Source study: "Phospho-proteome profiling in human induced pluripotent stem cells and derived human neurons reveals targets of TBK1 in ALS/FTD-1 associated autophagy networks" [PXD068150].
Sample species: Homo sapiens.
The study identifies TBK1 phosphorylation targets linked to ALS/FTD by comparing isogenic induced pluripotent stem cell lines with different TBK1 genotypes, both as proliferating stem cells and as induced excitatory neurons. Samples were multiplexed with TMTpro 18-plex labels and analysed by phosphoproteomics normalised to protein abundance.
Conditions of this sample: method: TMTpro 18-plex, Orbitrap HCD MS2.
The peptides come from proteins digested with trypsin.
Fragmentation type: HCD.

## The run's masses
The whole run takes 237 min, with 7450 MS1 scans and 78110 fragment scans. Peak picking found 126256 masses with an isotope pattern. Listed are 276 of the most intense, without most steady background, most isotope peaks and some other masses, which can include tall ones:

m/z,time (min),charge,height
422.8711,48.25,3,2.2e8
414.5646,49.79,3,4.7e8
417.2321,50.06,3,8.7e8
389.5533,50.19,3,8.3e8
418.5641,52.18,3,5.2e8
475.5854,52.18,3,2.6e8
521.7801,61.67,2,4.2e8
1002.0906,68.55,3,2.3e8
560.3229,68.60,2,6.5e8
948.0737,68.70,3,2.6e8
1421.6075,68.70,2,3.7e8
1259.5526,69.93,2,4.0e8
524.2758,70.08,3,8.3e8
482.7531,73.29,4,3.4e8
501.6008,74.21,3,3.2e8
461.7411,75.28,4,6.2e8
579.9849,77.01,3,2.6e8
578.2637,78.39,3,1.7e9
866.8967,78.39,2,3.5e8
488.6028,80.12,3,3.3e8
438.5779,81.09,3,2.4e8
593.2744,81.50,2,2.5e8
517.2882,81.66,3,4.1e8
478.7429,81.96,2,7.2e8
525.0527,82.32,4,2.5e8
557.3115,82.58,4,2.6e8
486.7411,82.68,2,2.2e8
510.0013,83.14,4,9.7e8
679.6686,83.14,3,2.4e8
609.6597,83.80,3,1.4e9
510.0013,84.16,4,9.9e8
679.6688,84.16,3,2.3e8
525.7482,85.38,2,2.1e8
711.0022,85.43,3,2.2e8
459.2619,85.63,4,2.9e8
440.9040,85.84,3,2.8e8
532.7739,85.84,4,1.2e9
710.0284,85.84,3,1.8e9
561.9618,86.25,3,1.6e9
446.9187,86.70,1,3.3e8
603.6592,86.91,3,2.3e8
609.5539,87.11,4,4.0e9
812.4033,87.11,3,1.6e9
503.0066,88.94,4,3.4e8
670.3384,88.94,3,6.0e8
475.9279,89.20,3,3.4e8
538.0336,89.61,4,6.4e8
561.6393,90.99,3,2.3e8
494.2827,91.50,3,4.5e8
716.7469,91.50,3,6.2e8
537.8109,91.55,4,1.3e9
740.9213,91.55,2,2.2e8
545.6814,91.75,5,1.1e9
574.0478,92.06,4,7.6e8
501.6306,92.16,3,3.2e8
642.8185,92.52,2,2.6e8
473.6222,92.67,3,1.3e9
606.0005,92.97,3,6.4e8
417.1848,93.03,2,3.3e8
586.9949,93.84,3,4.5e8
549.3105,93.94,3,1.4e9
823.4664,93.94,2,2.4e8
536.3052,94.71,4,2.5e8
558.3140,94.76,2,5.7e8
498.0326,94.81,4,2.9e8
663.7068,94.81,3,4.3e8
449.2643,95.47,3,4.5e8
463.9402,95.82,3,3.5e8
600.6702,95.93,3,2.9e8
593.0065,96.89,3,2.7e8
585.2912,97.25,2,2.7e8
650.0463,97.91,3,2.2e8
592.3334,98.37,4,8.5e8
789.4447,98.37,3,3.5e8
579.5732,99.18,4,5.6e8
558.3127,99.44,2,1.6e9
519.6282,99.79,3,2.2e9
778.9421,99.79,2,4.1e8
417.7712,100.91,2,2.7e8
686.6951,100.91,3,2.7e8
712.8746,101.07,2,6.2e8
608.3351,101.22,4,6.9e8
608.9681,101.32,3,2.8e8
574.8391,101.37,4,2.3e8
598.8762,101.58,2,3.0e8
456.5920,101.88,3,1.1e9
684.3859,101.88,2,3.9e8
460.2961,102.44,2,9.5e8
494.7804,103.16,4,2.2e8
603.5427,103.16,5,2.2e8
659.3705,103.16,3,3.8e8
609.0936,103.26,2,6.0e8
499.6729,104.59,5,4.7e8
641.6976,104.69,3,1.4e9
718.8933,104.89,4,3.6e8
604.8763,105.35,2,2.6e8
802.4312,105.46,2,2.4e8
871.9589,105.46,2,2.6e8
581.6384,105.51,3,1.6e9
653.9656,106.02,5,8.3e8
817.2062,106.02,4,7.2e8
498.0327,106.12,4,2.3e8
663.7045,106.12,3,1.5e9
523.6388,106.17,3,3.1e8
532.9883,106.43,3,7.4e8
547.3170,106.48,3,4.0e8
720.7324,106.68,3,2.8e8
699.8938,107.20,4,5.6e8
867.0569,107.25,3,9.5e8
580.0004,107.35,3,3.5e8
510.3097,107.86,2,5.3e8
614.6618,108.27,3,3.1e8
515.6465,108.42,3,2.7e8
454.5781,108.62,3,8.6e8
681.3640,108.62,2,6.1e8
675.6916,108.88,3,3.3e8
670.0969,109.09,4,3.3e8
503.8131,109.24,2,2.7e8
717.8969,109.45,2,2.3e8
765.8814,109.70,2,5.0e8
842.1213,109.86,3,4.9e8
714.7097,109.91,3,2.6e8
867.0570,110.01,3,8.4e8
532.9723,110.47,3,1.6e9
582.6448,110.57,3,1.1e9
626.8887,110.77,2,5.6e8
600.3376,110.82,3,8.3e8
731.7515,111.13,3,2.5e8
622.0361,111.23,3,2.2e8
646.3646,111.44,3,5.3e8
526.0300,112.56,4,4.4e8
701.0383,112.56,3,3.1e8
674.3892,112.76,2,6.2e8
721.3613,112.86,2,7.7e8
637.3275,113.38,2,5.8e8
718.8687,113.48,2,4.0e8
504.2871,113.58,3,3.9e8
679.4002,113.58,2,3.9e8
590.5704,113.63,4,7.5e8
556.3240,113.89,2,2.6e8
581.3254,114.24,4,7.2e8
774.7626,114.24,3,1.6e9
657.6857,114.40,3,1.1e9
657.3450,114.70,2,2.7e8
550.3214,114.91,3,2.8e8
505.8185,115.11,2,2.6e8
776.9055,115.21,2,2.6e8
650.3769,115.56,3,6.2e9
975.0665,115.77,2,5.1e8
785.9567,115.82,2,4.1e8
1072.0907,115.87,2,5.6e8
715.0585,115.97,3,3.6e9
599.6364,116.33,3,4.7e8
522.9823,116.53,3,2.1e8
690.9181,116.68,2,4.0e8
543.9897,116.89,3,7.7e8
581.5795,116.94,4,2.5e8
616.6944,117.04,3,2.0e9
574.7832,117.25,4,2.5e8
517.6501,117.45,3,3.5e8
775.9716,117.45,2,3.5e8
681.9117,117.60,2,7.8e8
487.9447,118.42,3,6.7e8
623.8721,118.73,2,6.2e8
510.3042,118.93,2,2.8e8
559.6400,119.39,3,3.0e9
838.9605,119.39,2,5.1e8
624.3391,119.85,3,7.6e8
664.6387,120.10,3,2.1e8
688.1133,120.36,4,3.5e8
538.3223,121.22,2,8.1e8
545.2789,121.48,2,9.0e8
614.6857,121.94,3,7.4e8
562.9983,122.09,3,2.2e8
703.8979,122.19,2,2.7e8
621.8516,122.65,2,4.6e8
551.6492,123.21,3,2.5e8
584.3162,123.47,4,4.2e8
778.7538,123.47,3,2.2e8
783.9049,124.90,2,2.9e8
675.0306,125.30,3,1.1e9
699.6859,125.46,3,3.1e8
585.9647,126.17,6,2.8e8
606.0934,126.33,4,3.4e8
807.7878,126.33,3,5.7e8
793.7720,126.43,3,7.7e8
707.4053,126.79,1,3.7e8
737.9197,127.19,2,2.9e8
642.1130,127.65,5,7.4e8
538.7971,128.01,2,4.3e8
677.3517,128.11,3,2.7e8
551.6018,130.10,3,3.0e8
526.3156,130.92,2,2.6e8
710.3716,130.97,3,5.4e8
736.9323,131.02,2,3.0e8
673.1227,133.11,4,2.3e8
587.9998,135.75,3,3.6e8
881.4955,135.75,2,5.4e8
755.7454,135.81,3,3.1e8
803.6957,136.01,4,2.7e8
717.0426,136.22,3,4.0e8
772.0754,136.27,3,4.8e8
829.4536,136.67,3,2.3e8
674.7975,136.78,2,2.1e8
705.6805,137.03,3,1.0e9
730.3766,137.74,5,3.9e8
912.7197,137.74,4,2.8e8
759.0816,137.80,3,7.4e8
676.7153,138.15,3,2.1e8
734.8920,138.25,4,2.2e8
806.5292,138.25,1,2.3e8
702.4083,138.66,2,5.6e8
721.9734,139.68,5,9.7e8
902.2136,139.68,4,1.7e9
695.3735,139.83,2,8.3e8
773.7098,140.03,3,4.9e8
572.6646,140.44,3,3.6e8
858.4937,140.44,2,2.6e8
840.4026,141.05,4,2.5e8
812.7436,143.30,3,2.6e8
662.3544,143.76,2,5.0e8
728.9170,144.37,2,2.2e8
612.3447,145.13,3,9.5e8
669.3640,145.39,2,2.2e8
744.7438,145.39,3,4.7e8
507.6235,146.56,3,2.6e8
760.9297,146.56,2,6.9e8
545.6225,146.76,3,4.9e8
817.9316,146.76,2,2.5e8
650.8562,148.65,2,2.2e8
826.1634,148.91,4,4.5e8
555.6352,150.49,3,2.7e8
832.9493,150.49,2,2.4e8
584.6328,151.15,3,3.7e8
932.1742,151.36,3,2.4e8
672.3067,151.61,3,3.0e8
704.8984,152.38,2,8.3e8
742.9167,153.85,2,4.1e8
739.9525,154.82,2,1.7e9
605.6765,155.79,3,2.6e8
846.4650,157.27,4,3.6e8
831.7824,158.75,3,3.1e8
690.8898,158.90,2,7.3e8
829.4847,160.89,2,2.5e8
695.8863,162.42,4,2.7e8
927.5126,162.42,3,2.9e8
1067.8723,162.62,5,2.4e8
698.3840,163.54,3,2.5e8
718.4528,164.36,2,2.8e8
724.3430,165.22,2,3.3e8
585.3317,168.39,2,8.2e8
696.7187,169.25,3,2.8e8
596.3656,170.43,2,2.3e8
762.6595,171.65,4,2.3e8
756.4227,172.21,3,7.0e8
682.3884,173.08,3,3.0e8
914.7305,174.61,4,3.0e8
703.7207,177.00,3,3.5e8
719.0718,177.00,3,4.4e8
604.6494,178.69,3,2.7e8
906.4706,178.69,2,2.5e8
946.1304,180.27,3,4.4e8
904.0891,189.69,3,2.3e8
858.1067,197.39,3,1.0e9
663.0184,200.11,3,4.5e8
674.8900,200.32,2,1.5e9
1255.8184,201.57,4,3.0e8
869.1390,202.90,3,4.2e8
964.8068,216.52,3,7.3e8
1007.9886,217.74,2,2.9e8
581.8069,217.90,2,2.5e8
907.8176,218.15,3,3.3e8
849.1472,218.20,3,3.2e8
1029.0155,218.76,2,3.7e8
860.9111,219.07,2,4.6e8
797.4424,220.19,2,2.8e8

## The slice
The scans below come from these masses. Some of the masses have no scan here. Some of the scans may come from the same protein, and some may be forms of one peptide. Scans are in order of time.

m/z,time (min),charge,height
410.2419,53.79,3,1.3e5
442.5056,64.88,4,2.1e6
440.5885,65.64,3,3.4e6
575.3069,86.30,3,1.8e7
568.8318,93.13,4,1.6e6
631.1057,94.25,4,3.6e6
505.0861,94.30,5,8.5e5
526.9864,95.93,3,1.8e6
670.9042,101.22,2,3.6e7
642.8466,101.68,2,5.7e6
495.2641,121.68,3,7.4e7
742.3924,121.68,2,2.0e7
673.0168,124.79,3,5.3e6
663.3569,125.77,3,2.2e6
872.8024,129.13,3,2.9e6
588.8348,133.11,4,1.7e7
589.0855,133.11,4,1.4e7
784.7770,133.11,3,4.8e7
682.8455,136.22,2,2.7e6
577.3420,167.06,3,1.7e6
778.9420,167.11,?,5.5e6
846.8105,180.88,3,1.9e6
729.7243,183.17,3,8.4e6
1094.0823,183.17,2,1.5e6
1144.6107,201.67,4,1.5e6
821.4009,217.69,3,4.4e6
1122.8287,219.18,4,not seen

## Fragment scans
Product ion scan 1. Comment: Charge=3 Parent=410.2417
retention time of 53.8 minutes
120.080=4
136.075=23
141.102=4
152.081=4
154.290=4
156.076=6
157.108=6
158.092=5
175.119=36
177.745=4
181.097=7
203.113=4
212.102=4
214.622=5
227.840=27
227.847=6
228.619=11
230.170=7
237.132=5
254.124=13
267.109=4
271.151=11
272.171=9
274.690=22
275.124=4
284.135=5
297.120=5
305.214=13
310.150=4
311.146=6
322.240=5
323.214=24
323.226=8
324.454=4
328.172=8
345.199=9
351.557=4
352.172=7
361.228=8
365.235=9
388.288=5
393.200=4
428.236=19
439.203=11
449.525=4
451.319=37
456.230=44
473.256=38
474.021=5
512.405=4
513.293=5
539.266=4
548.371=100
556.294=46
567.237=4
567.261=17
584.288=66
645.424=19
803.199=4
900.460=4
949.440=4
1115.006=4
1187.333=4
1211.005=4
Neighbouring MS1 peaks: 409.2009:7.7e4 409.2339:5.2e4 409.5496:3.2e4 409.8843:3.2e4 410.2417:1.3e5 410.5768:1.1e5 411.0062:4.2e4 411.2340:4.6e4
Rank 1: NRGQQPPK(+304.21) (prob. 99%)
Assigned peaks:
  451.319 y1
  548.371 y2
  274.690 y2^2
  645.424 y3
  323.214 y3^2
  271.151 b2
  328.172 b3
  456.230 b4
  228.619 b4^2
  584.288 b5
  254.124 b2-NH3
  311.146 b3-NH3
  156.076 b3-NH3^2
  439.203 b4-NH3
  567.261 b5-NH3
  284.135 b5-NH3^2
  428.236 a4
  556.294 a5
  305.214 tag ion

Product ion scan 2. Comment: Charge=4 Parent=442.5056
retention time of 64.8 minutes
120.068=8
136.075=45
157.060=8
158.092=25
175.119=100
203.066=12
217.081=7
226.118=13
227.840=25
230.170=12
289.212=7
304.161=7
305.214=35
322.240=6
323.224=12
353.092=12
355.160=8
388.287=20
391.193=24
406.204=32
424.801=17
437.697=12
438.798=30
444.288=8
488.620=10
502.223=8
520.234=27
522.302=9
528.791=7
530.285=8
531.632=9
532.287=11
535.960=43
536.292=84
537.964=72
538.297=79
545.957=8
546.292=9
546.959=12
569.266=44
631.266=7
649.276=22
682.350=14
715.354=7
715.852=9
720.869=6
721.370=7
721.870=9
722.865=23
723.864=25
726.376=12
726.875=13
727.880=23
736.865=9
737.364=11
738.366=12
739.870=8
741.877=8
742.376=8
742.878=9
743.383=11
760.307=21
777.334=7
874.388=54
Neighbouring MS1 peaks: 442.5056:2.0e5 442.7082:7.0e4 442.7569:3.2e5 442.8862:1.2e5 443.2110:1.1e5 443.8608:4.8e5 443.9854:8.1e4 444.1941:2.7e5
Rank 1: (+304.21)-RK(+304.21)PQEESER (prob. 99%)
Assigned peaks:
  175.119 y1
  304.161 y2
  391.193 y3
  520.234 y4
  649.276 y5
  777.334 y6
  874.388 y7
  437.697 y7^2
  488.620 b7^3
  531.632 b8^3
  158.092 y1-NH3
  502.223 y4-H2O
  631.266 y5-H2O
  760.307 y6-NH3
  438.798 b2-NH3^2
  355.160 int. PQE
  305.214 tag ion

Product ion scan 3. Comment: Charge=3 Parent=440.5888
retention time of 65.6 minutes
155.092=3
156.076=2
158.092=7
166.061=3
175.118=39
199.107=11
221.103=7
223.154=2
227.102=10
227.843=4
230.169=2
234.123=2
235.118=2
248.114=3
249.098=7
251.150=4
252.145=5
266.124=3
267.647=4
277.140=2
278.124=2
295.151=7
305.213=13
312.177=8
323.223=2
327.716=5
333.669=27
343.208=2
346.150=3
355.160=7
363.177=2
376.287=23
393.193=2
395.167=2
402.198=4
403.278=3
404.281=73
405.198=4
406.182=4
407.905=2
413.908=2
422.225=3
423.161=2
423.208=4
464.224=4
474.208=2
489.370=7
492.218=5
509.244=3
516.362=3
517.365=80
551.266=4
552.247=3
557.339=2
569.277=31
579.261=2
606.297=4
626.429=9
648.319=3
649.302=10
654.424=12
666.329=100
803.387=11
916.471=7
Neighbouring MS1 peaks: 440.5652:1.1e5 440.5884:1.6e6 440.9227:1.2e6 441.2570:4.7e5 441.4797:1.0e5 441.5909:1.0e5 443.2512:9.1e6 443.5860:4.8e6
Rank 1: (+304.21)-VLHPEQHR (prob. 99%)
Assigned peaks:
  175.118 y1
  312.177 y2
  569.277 y4
  666.329 y5
  333.669 y5^2
  803.387 y6
  402.198 y6^2
  916.471 y7
  404.281 b1
  517.365 b2
  654.424 b3
  327.716 b3^2
  158.092 y1-NH3
  295.151 y2-NH3
  422.225 y3-H2O
  423.208 y3-NH3
  551.266 y4-H2O
  552.247 y4-NH3
  648.319 y5-H2O
  649.302 y5-NH3
  393.193 y6-H2O^2
  376.287 a1
  489.370 a2
  626.429 a3
  199.107 int. PE-CO
  223.154 int. LH-CO
  227.102 int. PE
  235.118 int. HP
  251.150 int. LH
  266.124 int. QH
  355.160 int. PEQ
  395.167 int. EQH
  492.218 int. HPEQ
  305.213 tag ion

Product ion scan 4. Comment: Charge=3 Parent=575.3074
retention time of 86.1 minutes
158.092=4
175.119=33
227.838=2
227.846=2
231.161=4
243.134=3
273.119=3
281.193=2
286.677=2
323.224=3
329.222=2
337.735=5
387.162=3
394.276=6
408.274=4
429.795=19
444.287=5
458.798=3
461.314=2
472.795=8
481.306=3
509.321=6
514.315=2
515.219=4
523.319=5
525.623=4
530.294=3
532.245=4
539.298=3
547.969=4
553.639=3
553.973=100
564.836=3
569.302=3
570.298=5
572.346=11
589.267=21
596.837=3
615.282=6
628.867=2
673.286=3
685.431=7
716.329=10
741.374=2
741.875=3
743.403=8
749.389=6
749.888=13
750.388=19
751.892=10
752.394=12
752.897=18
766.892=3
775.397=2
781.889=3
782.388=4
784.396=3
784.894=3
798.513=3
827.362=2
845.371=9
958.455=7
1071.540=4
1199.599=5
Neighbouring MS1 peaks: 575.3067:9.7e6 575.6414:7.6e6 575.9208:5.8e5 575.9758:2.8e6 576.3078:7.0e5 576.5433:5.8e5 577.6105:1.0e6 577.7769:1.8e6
Rank 1: (+304.21)-RQILETM(+15.99)QNDR (prob. 99%)
Assigned peaks:
  175.119 y1
  532.245 y4
  461.314 b1
  231.161 b1^2
  408.274 b4^2
  472.795 b5^2
  523.319 b6^2
  596.837 b7^2
  775.397 b10^2
  158.092 y1-NH3
  273.119 y2-NH3
  387.162 y3-NH3
  515.219 y4-NH3
  615.282 y5-CH4SO
  716.329 y6-CH4SO
  845.371 y7-CH4SO
  958.455 y8-CH4SO
  1071.540 y9-CH4SO
  1199.599 y10-CH4SO
  572.346 b2-NH3
  286.677 b2-NH3^2
  685.431 b3-NH3
  798.513 b4-NH3
  514.315 b6-H2O^2
  766.892 b10-NH3^2
  553.973 prec-CH4SO^3
  569.302 prec-H2O^3

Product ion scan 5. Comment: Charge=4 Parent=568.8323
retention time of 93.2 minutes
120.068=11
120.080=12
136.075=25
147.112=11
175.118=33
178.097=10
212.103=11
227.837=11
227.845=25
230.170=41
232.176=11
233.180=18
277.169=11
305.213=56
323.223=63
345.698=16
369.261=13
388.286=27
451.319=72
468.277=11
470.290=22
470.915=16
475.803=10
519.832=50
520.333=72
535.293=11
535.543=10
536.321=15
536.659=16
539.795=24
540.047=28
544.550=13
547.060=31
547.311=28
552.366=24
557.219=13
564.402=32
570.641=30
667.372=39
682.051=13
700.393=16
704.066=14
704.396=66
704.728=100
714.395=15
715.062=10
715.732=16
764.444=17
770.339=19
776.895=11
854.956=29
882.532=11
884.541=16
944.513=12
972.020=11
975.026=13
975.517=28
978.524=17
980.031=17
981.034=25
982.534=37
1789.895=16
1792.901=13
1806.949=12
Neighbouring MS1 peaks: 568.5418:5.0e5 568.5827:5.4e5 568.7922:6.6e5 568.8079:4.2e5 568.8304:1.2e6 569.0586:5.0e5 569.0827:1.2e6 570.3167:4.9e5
Rank 1: (+304.21)-K(+304.21)SN(+0.98)GRPNETDIK(+304.21) (prob. 45%)
Assigned peaks:
  451.319 y1
  564.402 y2
  667.372 y9^2
  369.261 b1^2
  470.290 b3^2
  854.956 b10^2
  305.213 tag ion

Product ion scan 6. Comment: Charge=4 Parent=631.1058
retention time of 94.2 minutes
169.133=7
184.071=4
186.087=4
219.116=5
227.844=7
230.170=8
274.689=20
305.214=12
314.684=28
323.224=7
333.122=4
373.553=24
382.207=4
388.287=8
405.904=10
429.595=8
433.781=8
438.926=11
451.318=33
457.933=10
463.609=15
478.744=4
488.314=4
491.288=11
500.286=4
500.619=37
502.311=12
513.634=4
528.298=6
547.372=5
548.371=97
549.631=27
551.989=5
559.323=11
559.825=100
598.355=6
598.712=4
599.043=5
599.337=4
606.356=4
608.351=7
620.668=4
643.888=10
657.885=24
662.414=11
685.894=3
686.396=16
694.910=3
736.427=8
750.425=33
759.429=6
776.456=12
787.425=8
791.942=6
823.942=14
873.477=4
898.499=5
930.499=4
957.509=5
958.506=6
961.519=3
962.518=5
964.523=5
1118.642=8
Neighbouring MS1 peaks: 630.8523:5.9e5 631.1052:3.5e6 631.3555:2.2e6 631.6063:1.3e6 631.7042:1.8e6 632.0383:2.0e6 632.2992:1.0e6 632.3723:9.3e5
Rank 1: (+304.21)-K(+304.21)EHDPVGQM(+15.99)VNNPK(+304.21) (prob. 99%)
Assigned peaks:
  451.318 y1
  548.371 y2
  274.689 y2^2
  662.414 y3
  776.456 y4
  433.781 b2^2
  502.311 b3^2
  1118.642 b4
  559.825 b4^2
  373.553 b4^3
  608.351 b5^2
  405.904 b5^3
  657.885 b6^2
  438.926 b6^3
  686.396 b7^2
  457.933 b7^3
  750.425 b8^2
  500.619 b8^3
  823.942 b9^2
  549.631 b9^3
  873.477 b10^2
  930.499 b11^2
  620.668 b11^3
  759.429 y4-NH3
  186.087 int. GQ
  333.122 int. GQM(+15.99)
  382.207 int. PVGQ
  305.214 tag ion

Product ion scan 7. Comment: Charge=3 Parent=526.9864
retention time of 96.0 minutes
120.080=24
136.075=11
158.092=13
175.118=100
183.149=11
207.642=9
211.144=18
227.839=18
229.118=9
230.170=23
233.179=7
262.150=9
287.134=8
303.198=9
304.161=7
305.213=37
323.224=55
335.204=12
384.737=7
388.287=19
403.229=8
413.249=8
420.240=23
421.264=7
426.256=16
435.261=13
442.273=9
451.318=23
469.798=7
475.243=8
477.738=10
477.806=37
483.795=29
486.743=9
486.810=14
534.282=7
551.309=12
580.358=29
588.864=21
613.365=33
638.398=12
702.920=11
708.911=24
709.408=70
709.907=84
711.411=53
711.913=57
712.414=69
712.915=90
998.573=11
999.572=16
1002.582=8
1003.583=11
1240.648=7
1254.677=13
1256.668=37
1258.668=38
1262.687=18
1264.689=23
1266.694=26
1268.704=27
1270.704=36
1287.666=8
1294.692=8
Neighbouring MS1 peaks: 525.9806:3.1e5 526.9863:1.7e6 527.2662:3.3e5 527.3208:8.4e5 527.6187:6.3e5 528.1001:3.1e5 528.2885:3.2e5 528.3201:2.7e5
Rank 1: (+304.21)-DNK(+304.21)PLVER (prob. 99%)
Assigned peaks:
  175.118 y1
  304.161 y2
  403.229 y3
  613.365 y5
  580.358 y7^2
  420.240 b1
  534.282 b2
  483.795 b3^2
  588.864 b5^2
  638.398 b6^2
  702.920 b7^2
  158.092 y1-NH3
  287.134 y2-NH3
  305.213 tag ion

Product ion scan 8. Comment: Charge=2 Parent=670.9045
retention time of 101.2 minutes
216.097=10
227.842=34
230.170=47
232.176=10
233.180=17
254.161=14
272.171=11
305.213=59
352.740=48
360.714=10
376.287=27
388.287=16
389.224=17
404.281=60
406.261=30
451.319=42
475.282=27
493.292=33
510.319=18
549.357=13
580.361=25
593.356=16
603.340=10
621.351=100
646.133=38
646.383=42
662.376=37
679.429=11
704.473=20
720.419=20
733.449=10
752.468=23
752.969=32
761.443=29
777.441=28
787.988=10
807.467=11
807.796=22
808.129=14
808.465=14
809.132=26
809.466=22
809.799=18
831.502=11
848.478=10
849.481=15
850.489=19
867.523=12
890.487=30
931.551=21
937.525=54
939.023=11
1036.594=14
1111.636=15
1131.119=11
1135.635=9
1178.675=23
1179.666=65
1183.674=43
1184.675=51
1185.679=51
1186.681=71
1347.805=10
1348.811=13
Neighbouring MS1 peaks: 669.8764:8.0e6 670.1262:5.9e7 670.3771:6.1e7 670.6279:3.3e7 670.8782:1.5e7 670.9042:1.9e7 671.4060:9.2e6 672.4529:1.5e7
Rank 1: (+304.21)-VSGNVEK(+304.21) (prob. 99%)
Assigned peaks:
  451.319 y1
  580.361 y2
  679.429 y3
  850.489 y5
  937.525 y6
  404.281 b1
  662.376 b4
  761.443 b5
  890.487 b6
  376.287 a1
  733.449 a5
  305.213 tag ion

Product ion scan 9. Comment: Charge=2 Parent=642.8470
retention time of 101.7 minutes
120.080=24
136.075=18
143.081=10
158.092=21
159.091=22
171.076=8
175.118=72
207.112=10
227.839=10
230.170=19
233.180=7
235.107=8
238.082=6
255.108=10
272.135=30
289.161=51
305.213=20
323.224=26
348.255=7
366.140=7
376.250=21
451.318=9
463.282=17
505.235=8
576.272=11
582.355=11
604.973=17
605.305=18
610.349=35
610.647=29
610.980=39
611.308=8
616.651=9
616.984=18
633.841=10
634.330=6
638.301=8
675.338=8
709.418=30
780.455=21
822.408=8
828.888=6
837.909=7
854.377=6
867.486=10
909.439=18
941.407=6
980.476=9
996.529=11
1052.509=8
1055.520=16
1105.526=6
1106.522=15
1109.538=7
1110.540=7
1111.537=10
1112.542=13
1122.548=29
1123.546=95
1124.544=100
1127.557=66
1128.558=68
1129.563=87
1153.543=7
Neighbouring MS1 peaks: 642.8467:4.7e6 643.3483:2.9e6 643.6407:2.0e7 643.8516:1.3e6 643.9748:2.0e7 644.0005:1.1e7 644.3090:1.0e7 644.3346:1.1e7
Rank 1: (+304.21)-ASFVASENR (prob. 99%)
Assigned peaks:
  175.118 y1
  289.161 y2
  505.235 y4
  576.272 y5
  675.338 y6
  822.408 y7
  909.439 y8
  376.250 b1
  463.282 b2
  610.349 b3
  709.418 b4
  780.455 b5
  867.486 b6
  996.529 b7
  158.092 y1-NH3
  272.135 y2-NH3
  348.255 a1
  582.355 a3
  633.841 prec-H2O^2
  634.330 prec-NH3^2
  120.080 F immonium
  305.213 tag ion

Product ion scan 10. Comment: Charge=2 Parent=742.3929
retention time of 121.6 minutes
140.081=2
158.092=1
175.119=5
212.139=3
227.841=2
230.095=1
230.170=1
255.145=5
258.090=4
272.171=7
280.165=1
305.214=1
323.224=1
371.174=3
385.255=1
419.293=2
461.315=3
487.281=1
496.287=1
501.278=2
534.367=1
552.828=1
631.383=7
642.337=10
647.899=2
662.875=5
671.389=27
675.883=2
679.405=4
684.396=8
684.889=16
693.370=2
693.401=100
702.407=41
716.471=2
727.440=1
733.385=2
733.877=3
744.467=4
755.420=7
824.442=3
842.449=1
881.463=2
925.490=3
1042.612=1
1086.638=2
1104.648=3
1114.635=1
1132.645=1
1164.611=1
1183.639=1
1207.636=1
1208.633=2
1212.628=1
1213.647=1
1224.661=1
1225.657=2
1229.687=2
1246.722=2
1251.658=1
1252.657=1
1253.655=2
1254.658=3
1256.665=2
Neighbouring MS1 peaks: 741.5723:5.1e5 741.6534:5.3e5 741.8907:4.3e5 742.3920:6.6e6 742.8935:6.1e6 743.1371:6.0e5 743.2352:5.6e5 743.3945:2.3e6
Rank 1: (+304.21)-RTS(+79.97)LPC(+57.02)IPR (prob. 90%) / (+304.21)-RT(+79.97)SLPC(+57.02)IPR (prob. 5%)
Assigned peaks for the first candidate:
  175.119 y1
  272.171 y2
  385.255 y3
  642.337 y5
  755.420 y6
  461.315 b1
  842.449 b4
  158.092 y1-NH3
  255.145 y2-NH3
  925.490 y8-H3PO4
  631.383 b3-H3PO4
  744.467 b4-H3PO4
  501.278 b6-H3PO4^2
  1114.635 b7-H3PO4
  534.367 a2
  693.401 prec-H3PO4^2
  733.385 prec-H2O^2
  733.877 prec-NH3^2
  230.095 int. PC(+57.02)-CO
  258.090 int. PC(+57.02)
  371.174 int. LPC(+57.02)
  305.214 tag ion

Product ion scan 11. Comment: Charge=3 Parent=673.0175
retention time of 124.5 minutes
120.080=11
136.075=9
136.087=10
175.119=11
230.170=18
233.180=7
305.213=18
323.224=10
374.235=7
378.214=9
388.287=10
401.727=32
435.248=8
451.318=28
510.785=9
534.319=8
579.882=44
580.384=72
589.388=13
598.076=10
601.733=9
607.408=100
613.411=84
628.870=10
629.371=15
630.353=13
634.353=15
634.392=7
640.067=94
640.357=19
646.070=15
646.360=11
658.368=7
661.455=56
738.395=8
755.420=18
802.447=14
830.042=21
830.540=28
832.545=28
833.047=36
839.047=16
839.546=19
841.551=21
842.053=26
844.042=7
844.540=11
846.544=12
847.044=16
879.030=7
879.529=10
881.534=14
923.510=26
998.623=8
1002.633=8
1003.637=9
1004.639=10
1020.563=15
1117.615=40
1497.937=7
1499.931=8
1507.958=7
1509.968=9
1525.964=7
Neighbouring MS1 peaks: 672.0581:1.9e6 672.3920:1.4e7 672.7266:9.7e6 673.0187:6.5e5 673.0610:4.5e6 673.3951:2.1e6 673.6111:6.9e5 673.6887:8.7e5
Rank 1: (+304.21)-RGQSS(+79.97)PPPAPPIC(+57.02)LR (prob. 80%) / (+304.21)-RGQS(+79.97)SPPPAPPIC(+57.02)LR (prob. 10%)
Assigned peaks for the first candidate:
  175.119 y1
  658.368 y5
  755.420 y6
  378.214 y6^2
  923.510 y8
  1020.563 y9
  510.785 y9^2
  1117.615 y10
  738.395 y6-NH3
  629.371 b3-NH3
  802.447 b5-H3PO4
  401.727 b5-H3PO4^2
  640.357 prec-H3PO4^3
  305.213 tag ion

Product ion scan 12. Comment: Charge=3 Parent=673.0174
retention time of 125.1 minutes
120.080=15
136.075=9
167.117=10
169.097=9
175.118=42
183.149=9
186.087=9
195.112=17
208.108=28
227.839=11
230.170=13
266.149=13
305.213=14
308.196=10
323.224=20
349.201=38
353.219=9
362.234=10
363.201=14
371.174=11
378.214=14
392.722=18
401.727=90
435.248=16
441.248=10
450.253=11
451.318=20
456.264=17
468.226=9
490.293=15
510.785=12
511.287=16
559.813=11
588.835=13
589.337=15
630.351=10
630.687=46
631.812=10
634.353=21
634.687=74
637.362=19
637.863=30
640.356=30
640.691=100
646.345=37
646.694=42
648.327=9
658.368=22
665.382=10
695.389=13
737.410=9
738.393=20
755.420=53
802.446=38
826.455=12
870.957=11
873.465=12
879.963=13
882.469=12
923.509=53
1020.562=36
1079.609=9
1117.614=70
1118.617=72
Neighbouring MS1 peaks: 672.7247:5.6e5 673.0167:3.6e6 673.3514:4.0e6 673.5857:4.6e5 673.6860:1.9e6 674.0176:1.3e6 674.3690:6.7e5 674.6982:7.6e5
Rank 1: (+304.21)-RGQSS(+79.97)PPPAPPIC(+57.02)LR (prob. 85%) / (+304.21)-RGQS(+79.97)SPPPAPPIC(+57.02)LR (prob. 15%)
Assigned peaks for the first candidate:
  175.118 y1
  658.368 y5
  755.420 y6
  378.214 y6^2
  826.455 y7
  923.509 y8
  1020.562 y9
  510.785 y9^2
  1117.614 y10
  631.812 b9^2
  738.393 y6-NH3
  802.446 b5-H3PO4
  401.727 b5-H3PO4^2
  450.253 b6-H3PO4^2
  640.356 prec-H3PO4^3
  266.149 int. PPA
  308.196 int. PPI
  363.201 int. PPPA
  371.174 int. PIC(+57.02)
  468.226 int. PPIC(+57.02)
  305.213 tag ion
  511.287 y9^2 M+1
  1118.617 y10 M+1

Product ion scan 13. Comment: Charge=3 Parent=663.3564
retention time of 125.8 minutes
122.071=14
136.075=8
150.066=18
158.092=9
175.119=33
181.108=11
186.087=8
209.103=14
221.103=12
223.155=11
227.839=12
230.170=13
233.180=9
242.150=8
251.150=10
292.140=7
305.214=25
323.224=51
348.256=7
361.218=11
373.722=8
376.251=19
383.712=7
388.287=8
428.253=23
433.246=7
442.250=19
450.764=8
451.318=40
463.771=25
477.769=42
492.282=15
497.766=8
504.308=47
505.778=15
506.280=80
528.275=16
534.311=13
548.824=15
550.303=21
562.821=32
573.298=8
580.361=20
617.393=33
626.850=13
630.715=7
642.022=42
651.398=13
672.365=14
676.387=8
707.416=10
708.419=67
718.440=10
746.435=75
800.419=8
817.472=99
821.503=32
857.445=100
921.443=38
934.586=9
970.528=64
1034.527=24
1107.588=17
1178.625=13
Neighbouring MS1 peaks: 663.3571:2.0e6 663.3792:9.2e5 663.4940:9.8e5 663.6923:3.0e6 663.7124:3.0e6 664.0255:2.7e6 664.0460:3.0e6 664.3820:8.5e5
Rank 1: (+304.21)-AQLEAHLGQVM(+15.99)ESVR (prob. 99%)
Assigned peaks:
  175.119 y1
  361.218 y3
  921.443 y8
  1034.527 y9
  376.251 b1
  504.308 b2
  617.393 b3
  746.435 b4
  817.472 b5
  477.769 b6^2
  534.311 b7^2
  562.821 b8^2
  626.850 b9^2
  676.387 b10^2
  158.092 y1-NH3
  573.298 y5-CH4SO
  672.365 y6-CH4SO
  800.419 y7-CH4SO
  857.445 y8-CH4SO
  970.528 y9-CH4SO
  1107.588 y10-CH4SO
  1178.625 y11-CH4SO
  348.256 a1
  718.440 a4
  642.022 prec-CH4SO^3
  305.214 tag ion

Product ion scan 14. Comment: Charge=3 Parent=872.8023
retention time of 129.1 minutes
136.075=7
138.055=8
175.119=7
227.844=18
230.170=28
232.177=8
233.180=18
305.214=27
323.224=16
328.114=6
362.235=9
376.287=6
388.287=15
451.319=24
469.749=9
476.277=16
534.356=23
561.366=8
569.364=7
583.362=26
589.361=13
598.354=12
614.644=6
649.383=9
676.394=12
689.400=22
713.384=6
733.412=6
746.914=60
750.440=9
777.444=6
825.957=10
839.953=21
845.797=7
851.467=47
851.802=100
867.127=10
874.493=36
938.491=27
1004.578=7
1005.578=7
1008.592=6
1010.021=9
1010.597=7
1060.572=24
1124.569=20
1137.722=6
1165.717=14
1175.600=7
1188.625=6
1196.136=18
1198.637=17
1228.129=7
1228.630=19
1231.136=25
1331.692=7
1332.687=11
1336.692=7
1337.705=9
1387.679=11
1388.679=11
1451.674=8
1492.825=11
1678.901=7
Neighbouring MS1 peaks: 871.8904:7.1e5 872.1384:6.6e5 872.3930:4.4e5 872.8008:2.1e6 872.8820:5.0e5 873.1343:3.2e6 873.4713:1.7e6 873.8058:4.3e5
Rank 1: (+304.21)-GNLSGK(+304.21)PDDWPQDM(+15.99)K(+304.21) (prob. 99%)
Assigned peaks:
  451.319 y1
  598.354 y2
  713.384 y3
  938.491 y5
  469.749 y5^2
  1124.569 y6
  1451.674 y9
  362.235 b1
  476.277 b2
  589.361 b3
  676.394 b4
  733.412 b5
  1165.717 b6
  583.362 b6^2
  689.400 b8^2
  1492.825 b9
  746.914 b9^2
  1678.901 b10
  839.953 b10^2
  1010.021 b13^2
  534.356 y2-CH4SO
  649.383 y3-CH4SO
  777.444 y4-CH4SO
  874.493 y5-CH4SO
  1060.572 y6-CH4SO
  1175.600 y7-CH4SO
  1387.679 y9-CH4SO
  561.366 a3
  1137.722 a6
  851.467 prec-CH4SO^3
  867.127 prec-NH3^3
  328.114 int. PDD
  305.214 tag ion
  851.802 prec-CH4SO^3 M+1
  1388.679 y9-CH4SO M+1

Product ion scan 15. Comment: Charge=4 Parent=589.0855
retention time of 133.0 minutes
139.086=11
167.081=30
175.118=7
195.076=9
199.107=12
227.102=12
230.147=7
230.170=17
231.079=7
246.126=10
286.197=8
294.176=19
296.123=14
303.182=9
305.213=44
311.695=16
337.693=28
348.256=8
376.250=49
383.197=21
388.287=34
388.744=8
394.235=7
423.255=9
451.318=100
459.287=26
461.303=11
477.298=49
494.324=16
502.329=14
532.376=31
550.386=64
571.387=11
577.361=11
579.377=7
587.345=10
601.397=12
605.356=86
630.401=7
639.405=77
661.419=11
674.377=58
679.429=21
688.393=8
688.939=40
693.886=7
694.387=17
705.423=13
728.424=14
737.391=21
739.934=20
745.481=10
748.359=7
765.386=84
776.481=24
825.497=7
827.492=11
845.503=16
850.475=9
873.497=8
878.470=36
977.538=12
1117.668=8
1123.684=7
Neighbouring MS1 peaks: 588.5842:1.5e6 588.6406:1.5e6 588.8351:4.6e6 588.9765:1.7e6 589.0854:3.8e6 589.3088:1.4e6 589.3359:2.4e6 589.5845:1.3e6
Rank 1: (+304.21)-ATQC(+57.02)LVK(+304.21)S(+79.97)PEVK(+304.21) selected as M+1 (prob. 99%)
Assigned peaks:
  451.318 y1
  550.386 y2
  679.429 y3
  776.481 y4
  388.744 y4^2
  688.393 y6^2
  376.250 b1
  477.298 b2
  605.356 b3
  765.386 b4
  878.470 b5
  977.538 b6
  705.423 b7^2
  532.376 y2-H2O
  661.419 y3-H2O
  845.503 y5-H3PO4
  423.255 y5-H3PO4^2
  639.405 y6-H3PO4^2
  688.939 y7-H3PO4^2
  745.481 y8-H3PO4^2
  825.497 y9-H3PO4^2
  459.287 b2-H2O
  587.345 b3-H2O
  748.359 b4-NH3
  739.934 b8-H3PO4^2
  348.256 a1
  577.361 a3
  737.391 a4
  850.475 a5
  199.107 int. PE-CO
  227.102 int. PE
  305.213 tag ion

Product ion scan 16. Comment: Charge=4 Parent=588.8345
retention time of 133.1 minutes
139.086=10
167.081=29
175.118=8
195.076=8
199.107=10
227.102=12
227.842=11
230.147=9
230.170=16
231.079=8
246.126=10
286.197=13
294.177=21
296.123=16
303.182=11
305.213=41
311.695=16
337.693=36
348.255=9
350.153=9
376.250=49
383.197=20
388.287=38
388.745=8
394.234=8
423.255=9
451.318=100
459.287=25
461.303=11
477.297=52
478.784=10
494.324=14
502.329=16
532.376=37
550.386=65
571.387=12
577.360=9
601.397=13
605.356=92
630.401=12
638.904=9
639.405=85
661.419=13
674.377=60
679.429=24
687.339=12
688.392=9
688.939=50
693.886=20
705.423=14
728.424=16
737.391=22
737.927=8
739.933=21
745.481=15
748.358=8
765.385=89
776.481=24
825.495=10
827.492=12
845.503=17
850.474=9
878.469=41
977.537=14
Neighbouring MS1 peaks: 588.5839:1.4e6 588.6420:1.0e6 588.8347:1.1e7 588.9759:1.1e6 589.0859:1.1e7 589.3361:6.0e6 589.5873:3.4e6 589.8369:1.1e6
Rank 1: (+304.21)-ATQC(+57.02)LVK(+304.21)S(+79.97)PEVK(+304.21) (prob. 99%)
Assigned peaks:
  451.318 y1
  550.386 y2
  679.429 y3
  776.481 y4
  388.745 y4^2
  688.392 y6^2
  737.927 y7^2
  376.250 b1
  477.297 b2
  605.356 b3
  765.385 b4
  878.469 b5
  977.537 b6
  705.423 b7^2
  532.376 y2-H2O
  661.419 y3-H2O
  845.503 y5-H3PO4
  423.255 y5-H3PO4^2
  639.405 y6-H3PO4^2
  688.939 y7-H3PO4^2
  745.481 y8-H3PO4^2
  825.495 y9-H3PO4^2
  459.287 b2-H2O
  748.358 b4-NH3
  739.933 b8-H3PO4^2
  348.255 a1
  577.360 a3
  737.391 a4
  850.474 a5
  199.107 int. PE-CO
  227.102 int. PE
  305.213 tag ion

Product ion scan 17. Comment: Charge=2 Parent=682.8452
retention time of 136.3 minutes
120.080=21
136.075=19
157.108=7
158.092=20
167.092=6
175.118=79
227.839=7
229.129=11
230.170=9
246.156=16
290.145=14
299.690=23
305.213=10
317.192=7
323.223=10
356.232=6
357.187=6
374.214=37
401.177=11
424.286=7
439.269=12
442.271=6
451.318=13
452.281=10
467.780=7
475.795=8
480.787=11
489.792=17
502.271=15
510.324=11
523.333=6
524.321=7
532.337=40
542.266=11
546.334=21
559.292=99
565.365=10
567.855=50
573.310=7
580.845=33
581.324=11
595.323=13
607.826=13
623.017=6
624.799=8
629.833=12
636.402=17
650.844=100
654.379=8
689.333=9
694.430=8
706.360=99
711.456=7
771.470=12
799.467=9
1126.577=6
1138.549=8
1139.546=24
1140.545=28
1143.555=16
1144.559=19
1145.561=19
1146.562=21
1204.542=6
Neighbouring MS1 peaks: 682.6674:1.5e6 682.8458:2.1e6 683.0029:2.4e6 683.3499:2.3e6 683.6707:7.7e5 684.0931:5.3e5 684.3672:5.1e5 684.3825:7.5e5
Rank 1: (+304.21)-FLAYM(+15.99)EDR (prob. 99%)
Assigned peaks:
  175.118 y1
  290.145 y2
  452.281 b1
  565.365 b2
  636.402 b3
  799.467 b4
  157.108 y1-H2O
  158.092 y1-NH3
  401.177 y3-H2O
  1126.577 b7-CH4SO
  424.286 a1
  771.470 a4
  650.844 prec-CH4SO^2
  120.080 F immonium
  136.075 Y immonium
  305.213 tag ion

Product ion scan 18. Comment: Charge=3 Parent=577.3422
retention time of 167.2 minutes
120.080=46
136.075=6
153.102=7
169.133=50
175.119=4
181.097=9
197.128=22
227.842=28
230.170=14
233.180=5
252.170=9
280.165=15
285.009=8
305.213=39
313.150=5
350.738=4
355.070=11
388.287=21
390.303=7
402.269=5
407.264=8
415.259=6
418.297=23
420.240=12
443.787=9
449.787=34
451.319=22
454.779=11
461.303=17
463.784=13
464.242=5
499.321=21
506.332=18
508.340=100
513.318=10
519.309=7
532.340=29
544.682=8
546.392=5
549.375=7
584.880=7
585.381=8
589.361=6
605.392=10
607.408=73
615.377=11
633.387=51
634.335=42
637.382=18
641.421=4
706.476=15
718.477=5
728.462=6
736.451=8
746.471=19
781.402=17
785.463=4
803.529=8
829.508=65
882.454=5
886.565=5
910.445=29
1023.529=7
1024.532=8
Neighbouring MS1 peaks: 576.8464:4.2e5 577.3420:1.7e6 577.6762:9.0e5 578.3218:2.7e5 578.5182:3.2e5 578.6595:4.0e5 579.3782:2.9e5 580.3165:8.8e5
Rank 1: (+304.21)-LNTIT(+79.97)PVVGK(+304.21) (prob. 99%)
Assigned peaks:
  451.319 y1
  508.340 y2
  607.408 y3
  706.476 y4
  803.529 y5
  402.269 y5^2
  418.297 b1
  532.340 b2
  633.387 b3
  746.471 b4
  1024.532 b6
  886.565 y6-H3PO4
  443.787 y6-H3PO4^2
  615.377 b3-H2O
  728.462 b4-H2O
  829.508 b5-H3PO4
  390.303 a1
  605.392 a3
  718.477 a4
  544.682 prec-H3PO4^3
  169.133 int. PV-CO
  197.128 int. PV
  305.213 tag ion

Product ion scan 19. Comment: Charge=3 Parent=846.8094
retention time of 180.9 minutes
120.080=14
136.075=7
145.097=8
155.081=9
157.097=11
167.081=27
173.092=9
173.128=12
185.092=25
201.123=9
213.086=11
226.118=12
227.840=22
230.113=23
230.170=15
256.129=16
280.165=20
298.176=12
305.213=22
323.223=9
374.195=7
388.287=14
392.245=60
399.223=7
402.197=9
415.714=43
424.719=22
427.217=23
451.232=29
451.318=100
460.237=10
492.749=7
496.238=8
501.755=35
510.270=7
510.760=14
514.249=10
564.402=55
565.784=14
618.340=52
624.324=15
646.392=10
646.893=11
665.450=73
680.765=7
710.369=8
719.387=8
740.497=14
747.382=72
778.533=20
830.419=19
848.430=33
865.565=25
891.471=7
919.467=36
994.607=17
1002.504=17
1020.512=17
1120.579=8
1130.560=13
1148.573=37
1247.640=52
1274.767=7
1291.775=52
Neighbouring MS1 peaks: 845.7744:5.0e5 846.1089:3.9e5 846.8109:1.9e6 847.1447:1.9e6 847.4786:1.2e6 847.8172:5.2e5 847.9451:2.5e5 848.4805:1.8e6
Rank 1: (+304.21)-SPEETATQVPSLESLTLK(+304.21) (prob. 99%)
Assigned peaks:
  451.318 y1
  564.402 y2
  665.450 y3
  778.533 y4
  865.565 y5
  994.607 y6
  1291.775 y9
  646.392 y9^2
  392.245 b1
  618.340 b3
  747.382 b4
  848.430 b5
  919.467 b6
  1020.512 b7
  1148.573 b8
  1247.640 b9
  830.419 b5-H2O
  1002.504 b7-H2O
  1130.560 b8-H2O
  719.387 a4
  891.471 a6
  1120.579 a8
  145.097 int. TA-CO
  155.081 int. TA-H2O
  157.097 int. PS-CO
  167.081 int. PS-H2O
  173.092 int. TA
  173.128 int. SL-CO
  185.092 int. PS
  201.123 int. SL
  230.113 int. TQ
  280.165 int. PSL-H2O
  298.176 int. PSL
  402.197 int. TATQ
  427.217 int. PSLE
  514.249 int. PSLES
  305.213 tag ion
  646.893 y9^2 M+1

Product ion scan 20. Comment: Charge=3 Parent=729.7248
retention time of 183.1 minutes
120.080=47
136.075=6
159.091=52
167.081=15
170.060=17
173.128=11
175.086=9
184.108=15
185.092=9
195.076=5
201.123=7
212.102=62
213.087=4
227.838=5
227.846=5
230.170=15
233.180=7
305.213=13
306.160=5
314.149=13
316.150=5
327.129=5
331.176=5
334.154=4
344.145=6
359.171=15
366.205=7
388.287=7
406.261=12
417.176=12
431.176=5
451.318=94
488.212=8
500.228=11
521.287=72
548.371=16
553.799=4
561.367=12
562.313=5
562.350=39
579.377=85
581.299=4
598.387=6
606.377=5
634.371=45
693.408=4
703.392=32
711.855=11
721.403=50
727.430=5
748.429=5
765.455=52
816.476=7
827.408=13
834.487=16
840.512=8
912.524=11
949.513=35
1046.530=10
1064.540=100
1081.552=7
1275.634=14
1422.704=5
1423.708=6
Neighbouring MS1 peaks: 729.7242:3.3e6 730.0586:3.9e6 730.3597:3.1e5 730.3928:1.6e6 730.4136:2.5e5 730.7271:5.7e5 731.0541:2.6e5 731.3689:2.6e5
Rank 1: (+304.21)-TDISLDDPNFWQK(+304.21) (prob. 99%)
Assigned peaks:
  451.318 y1
  579.377 y2
  765.455 y3
  912.524 y4
  562.313 y6^2
  406.261 b1
  521.287 b2
  634.371 b3
  721.403 b4
  834.487 b5
  949.513 b6
  1064.540 b7
  1275.634 b9
  1422.704 b10
  561.367 y2-H2O
  562.350 y2-NH3
  748.429 y3-NH3
  553.799 y6-NH3^2
  703.392 b4-H2O
  816.476 b5-H2O
  1046.530 b7-H2O
  606.377 a3
  693.408 a4
  173.128 int. IS-CO
  184.108 int. PN-CO
  185.092 int. DP-CO
  201.123 int. IS
  212.102 int. PN
  213.087 int. DP
  306.160 int. FW-CO
  316.150 int. DIS
  327.129 int. DPN
  334.154 int. FW
  344.145 int. LDD
  359.171 int. PNF
  431.176 int. SLDD
  120.080 F immonium
  159.091 W immonium
  305.213 tag ion
  1423.708 b10 M+1

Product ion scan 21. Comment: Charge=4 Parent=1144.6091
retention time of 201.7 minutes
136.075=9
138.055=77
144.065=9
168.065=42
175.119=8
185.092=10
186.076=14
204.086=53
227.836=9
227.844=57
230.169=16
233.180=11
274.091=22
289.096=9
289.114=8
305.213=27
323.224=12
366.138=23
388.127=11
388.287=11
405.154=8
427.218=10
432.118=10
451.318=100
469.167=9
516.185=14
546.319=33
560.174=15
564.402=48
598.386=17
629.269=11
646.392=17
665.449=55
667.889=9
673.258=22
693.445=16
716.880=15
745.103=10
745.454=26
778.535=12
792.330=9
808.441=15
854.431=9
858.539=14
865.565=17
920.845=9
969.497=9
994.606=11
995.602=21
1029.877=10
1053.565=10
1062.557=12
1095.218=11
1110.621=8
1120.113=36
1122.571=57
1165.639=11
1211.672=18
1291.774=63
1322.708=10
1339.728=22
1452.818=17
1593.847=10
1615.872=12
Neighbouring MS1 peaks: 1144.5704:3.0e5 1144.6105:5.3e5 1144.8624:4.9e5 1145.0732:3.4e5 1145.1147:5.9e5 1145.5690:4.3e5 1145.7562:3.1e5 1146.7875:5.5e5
Rank 1: (+304.21)-TAS(+79.97)PLPLRPDAPVEK(+304.21)S(+79.97)PEETATQVPSLESLTLK(+304.21) selected as M+1 (prob. 80%)
Assigned peaks:
  451.318 y1
  564.402 y2
  665.449 y3
  778.535 y4
  865.565 y5
  994.606 y6
  1291.774 y9
  646.392 y9^2
  854.431 b5
  716.880 b10^2
  1095.218 b24^3
  546.319 b3-H3PO4
  667.889 b10-H3PO4^2
  1165.639 b16-H3PO4^2
  427.218 int. PSLE
  305.213 tag ion
  995.602 y6 M+1

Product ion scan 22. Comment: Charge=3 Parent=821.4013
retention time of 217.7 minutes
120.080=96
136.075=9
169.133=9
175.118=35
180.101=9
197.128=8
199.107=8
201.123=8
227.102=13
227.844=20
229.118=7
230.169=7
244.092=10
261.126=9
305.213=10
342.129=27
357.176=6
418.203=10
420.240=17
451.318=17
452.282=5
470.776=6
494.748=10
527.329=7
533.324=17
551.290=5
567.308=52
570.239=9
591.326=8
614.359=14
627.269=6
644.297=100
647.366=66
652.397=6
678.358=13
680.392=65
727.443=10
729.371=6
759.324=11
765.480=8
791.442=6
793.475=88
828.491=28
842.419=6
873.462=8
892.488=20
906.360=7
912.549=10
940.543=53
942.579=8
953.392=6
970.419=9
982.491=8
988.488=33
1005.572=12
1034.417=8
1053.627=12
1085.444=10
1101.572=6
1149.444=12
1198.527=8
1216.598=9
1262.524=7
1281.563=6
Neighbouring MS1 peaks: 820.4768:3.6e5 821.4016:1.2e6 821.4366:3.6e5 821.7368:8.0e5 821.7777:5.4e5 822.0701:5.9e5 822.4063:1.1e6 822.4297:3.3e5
Rank 1: (+304.21)-FDLLFIM(+15.99)LDQM(+15.99)DPEQDR (prob. 99%)
Assigned peaks:
  175.118 y1
  418.203 y3
  644.297 y5
  759.324 y6
  906.360 y7
  1034.417 y8
  1149.444 y9
  1262.524 y10
  452.282 b1
  567.308 b2
  680.392 b3
  793.475 b4
  940.543 b5
  1053.627 b6
  627.269 y5-NH3
  970.419 y8-CH4SO
  1085.444 y9-CH4SO
  1198.527 y10-CH4SO
  652.397 a3
  765.480 a4
  912.549 a5
  199.107 int. PE-CO
  201.123 int. DL-CO
  227.102 int. PE
  229.118 int. DL
  244.092 int. DQ
  261.126 int. IM(+15.99)
  342.129 int. DPE
  357.176 int. LDQ
  120.080 F immonium
  305.213 tag ion

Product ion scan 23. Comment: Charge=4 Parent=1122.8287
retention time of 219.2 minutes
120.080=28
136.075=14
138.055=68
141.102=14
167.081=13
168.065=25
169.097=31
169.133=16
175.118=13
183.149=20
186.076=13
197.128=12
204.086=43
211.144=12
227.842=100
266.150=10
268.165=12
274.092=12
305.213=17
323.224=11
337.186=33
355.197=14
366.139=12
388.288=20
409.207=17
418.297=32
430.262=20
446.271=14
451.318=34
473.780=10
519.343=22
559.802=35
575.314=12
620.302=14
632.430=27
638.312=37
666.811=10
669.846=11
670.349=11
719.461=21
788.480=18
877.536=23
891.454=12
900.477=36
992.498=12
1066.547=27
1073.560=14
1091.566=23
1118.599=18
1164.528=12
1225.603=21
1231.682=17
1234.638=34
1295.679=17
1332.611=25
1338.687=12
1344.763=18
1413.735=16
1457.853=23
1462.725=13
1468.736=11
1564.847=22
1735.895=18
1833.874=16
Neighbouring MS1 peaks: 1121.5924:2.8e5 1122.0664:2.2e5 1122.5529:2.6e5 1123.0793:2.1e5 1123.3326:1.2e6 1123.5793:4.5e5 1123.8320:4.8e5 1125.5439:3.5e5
Rank 1: (+304.21)-LTLSSAC(+57.02)DGLLQPPVDTQPGVTVPAVSFPAPS(+79.97)PVEESALR selected as M+1 (prob. 90%)
Assigned peaks:
  175.118 y1
  446.271 y4
  575.314 y5
  900.477 y8
  1164.528 y10
  1332.611 y12
  666.811 y12^2
  1833.874 y17
  1462.725 y28^2
  418.297 b1
  519.343 b2
  632.430 b3
  719.461 b4
  877.536 b6
  1066.547 y10-H3PO4
  1234.638 y12-H3PO4
  1468.736 y14-H3PO4
  1735.895 y17-H3PO4
  1413.735 y28-H3PO4^2
  788.480 b5-H2O
  266.150 int. PAP
  268.165 int. VPA
  355.197 int. PGVT
  409.207 int. PPVD
  638.312 int. PPVDTQ
  120.080 F immonium
  305.213 tag ion

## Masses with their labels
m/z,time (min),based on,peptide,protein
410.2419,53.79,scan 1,NRGQQPPK(+304.21),TRAFD1
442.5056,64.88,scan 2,(+304.21)-RK(+304.21)PQEESER,DNMT1
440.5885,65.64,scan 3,(+304.21)-VLHPEQHR,DNMT1
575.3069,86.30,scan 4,(+304.21)-RQILETM(+15.99)QNDR,GOLGA2
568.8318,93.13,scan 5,(+304.21)-K(+304.21)SN(+0.98)GRPNETDIK(+304.21) (only a guess),"DNMT1, if the peptide is right"
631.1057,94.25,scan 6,(+304.21)-K(+304.21)EHDPVGQM(+15.99)VNNPK(+304.21),CSE1L
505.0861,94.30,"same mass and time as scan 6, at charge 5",(+304.21)-K(+304.21)EHDPVGQM(+15.99)VNNPK(+304.21),CSE1L
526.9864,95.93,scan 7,(+304.21)-DNK(+304.21)PLVER,SRP68
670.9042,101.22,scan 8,(+304.21)-VSGNVEK(+304.21),CSE1L
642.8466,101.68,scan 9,(+304.21)-ASFVASENR,CHD8
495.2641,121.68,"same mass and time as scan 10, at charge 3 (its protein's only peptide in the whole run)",(+304.21)-RTS(+79.97)LPC(+57.02)IPR (site uncertain),PDE3A (rests on one peptide)
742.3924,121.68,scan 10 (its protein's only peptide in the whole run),(+304.21)-RTS(+79.97)LPC(+57.02)IPR (site uncertain),PDE3A (rests on one peptide)
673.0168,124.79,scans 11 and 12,(+304.21)-RGQSS(+79.97)PPPAPPIC(+57.02)LR (site uncertain),WDR62
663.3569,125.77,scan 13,(+304.21)-AQLEAHLGQVM(+15.99)ESVR,GOLGA2
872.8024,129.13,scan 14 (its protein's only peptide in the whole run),(+304.21)-GNLSGK(+304.21)PDDWPQDM(+15.99)K(+304.21),LENG8 (rests on one peptide)
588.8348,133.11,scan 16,(+304.21)-ATQC(+57.02)LVK(+304.21)S(+79.97)PEVK(+304.21),WDR62
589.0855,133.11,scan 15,(+304.21)-ATQC(+57.02)LVK(+304.21)S(+79.97)PEVK(+304.21) selected as M+1,WDR62
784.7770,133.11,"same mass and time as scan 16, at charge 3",(+304.21)-ATQC(+57.02)LVK(+304.21)S(+79.97)PEVK(+304.21),WDR62
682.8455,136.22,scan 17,(+304.21)-FLAYM(+15.99)EDR,CHD8
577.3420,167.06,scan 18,(+304.21)-LNTIT(+79.97)PVVGK(+304.21),CHD8
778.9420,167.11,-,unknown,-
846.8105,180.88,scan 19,(+304.21)-SPEETATQVPSLESLTLK(+304.21),CHD8
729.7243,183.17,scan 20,(+304.21)-TDISLDDPNFWQK(+304.21),CHD8 (or a close relative)
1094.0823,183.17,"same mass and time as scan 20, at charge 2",(+304.21)-TDISLDDPNFWQK(+304.21),CHD8 (or a close relative)
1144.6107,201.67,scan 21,(+304.21)-TAS(+79.97)PLPLRPDAPVEK(+304.21)S(+79.97)PEETATQVPSLESLTLK(+304.21) selected as M+1 (uncertain),"CHD8, if the peptide is right"
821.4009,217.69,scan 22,(+304.21)-FDLLFIM(+15.99)LDQM(+15.99)DPEQDR,MCM3
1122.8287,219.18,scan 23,(+304.21)-LTLSSAC(+57.02)DGLLQPPVDTQPGVTVPAVSFPAPS(+79.97)PVEESALR selected as M+1,WDR62

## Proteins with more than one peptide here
- Scans 2 and 3: 2 peptides of DNA (cytosine-5)-methyltransferase 1 (DNMT1, P26358). These scans cover residues 178-186 and 1539-1546 of its 1616 residues. Scan 5 may belong here too.
- Scans 4 and 13: 2 peptides of Golgin subfamily A member 2 (GOLGA2, Q08379). These scans cover residues 373-387 and 522-532 of its 1002 residues.
- Scans 6 and 8: 2 peptides of Exportin-2 (CSE1L, P55060). These scans cover residues 833-839 and 912-925 of its 971 residues.
- Scans 9, 17, 18, 19 and 20: 5 peptides of Chromodomain-helicase-DNA-binding protein 8 (CHD8, Q9HCK8). These scans cover residues 533-542, 1355-1376, 2008-2025 and 2353-2360 of its 2581 residues. 1 of the peptides could also come from a close relative. Scan 21 may belong here too.
- Scans 11, 12, 15, 16 and 23: 3 peptides of WD repeat-containing protein 62 (WDR62, O43379). These scans cover residues 29-43, 1116-1127 and 1294-1333 of its 1518 residues.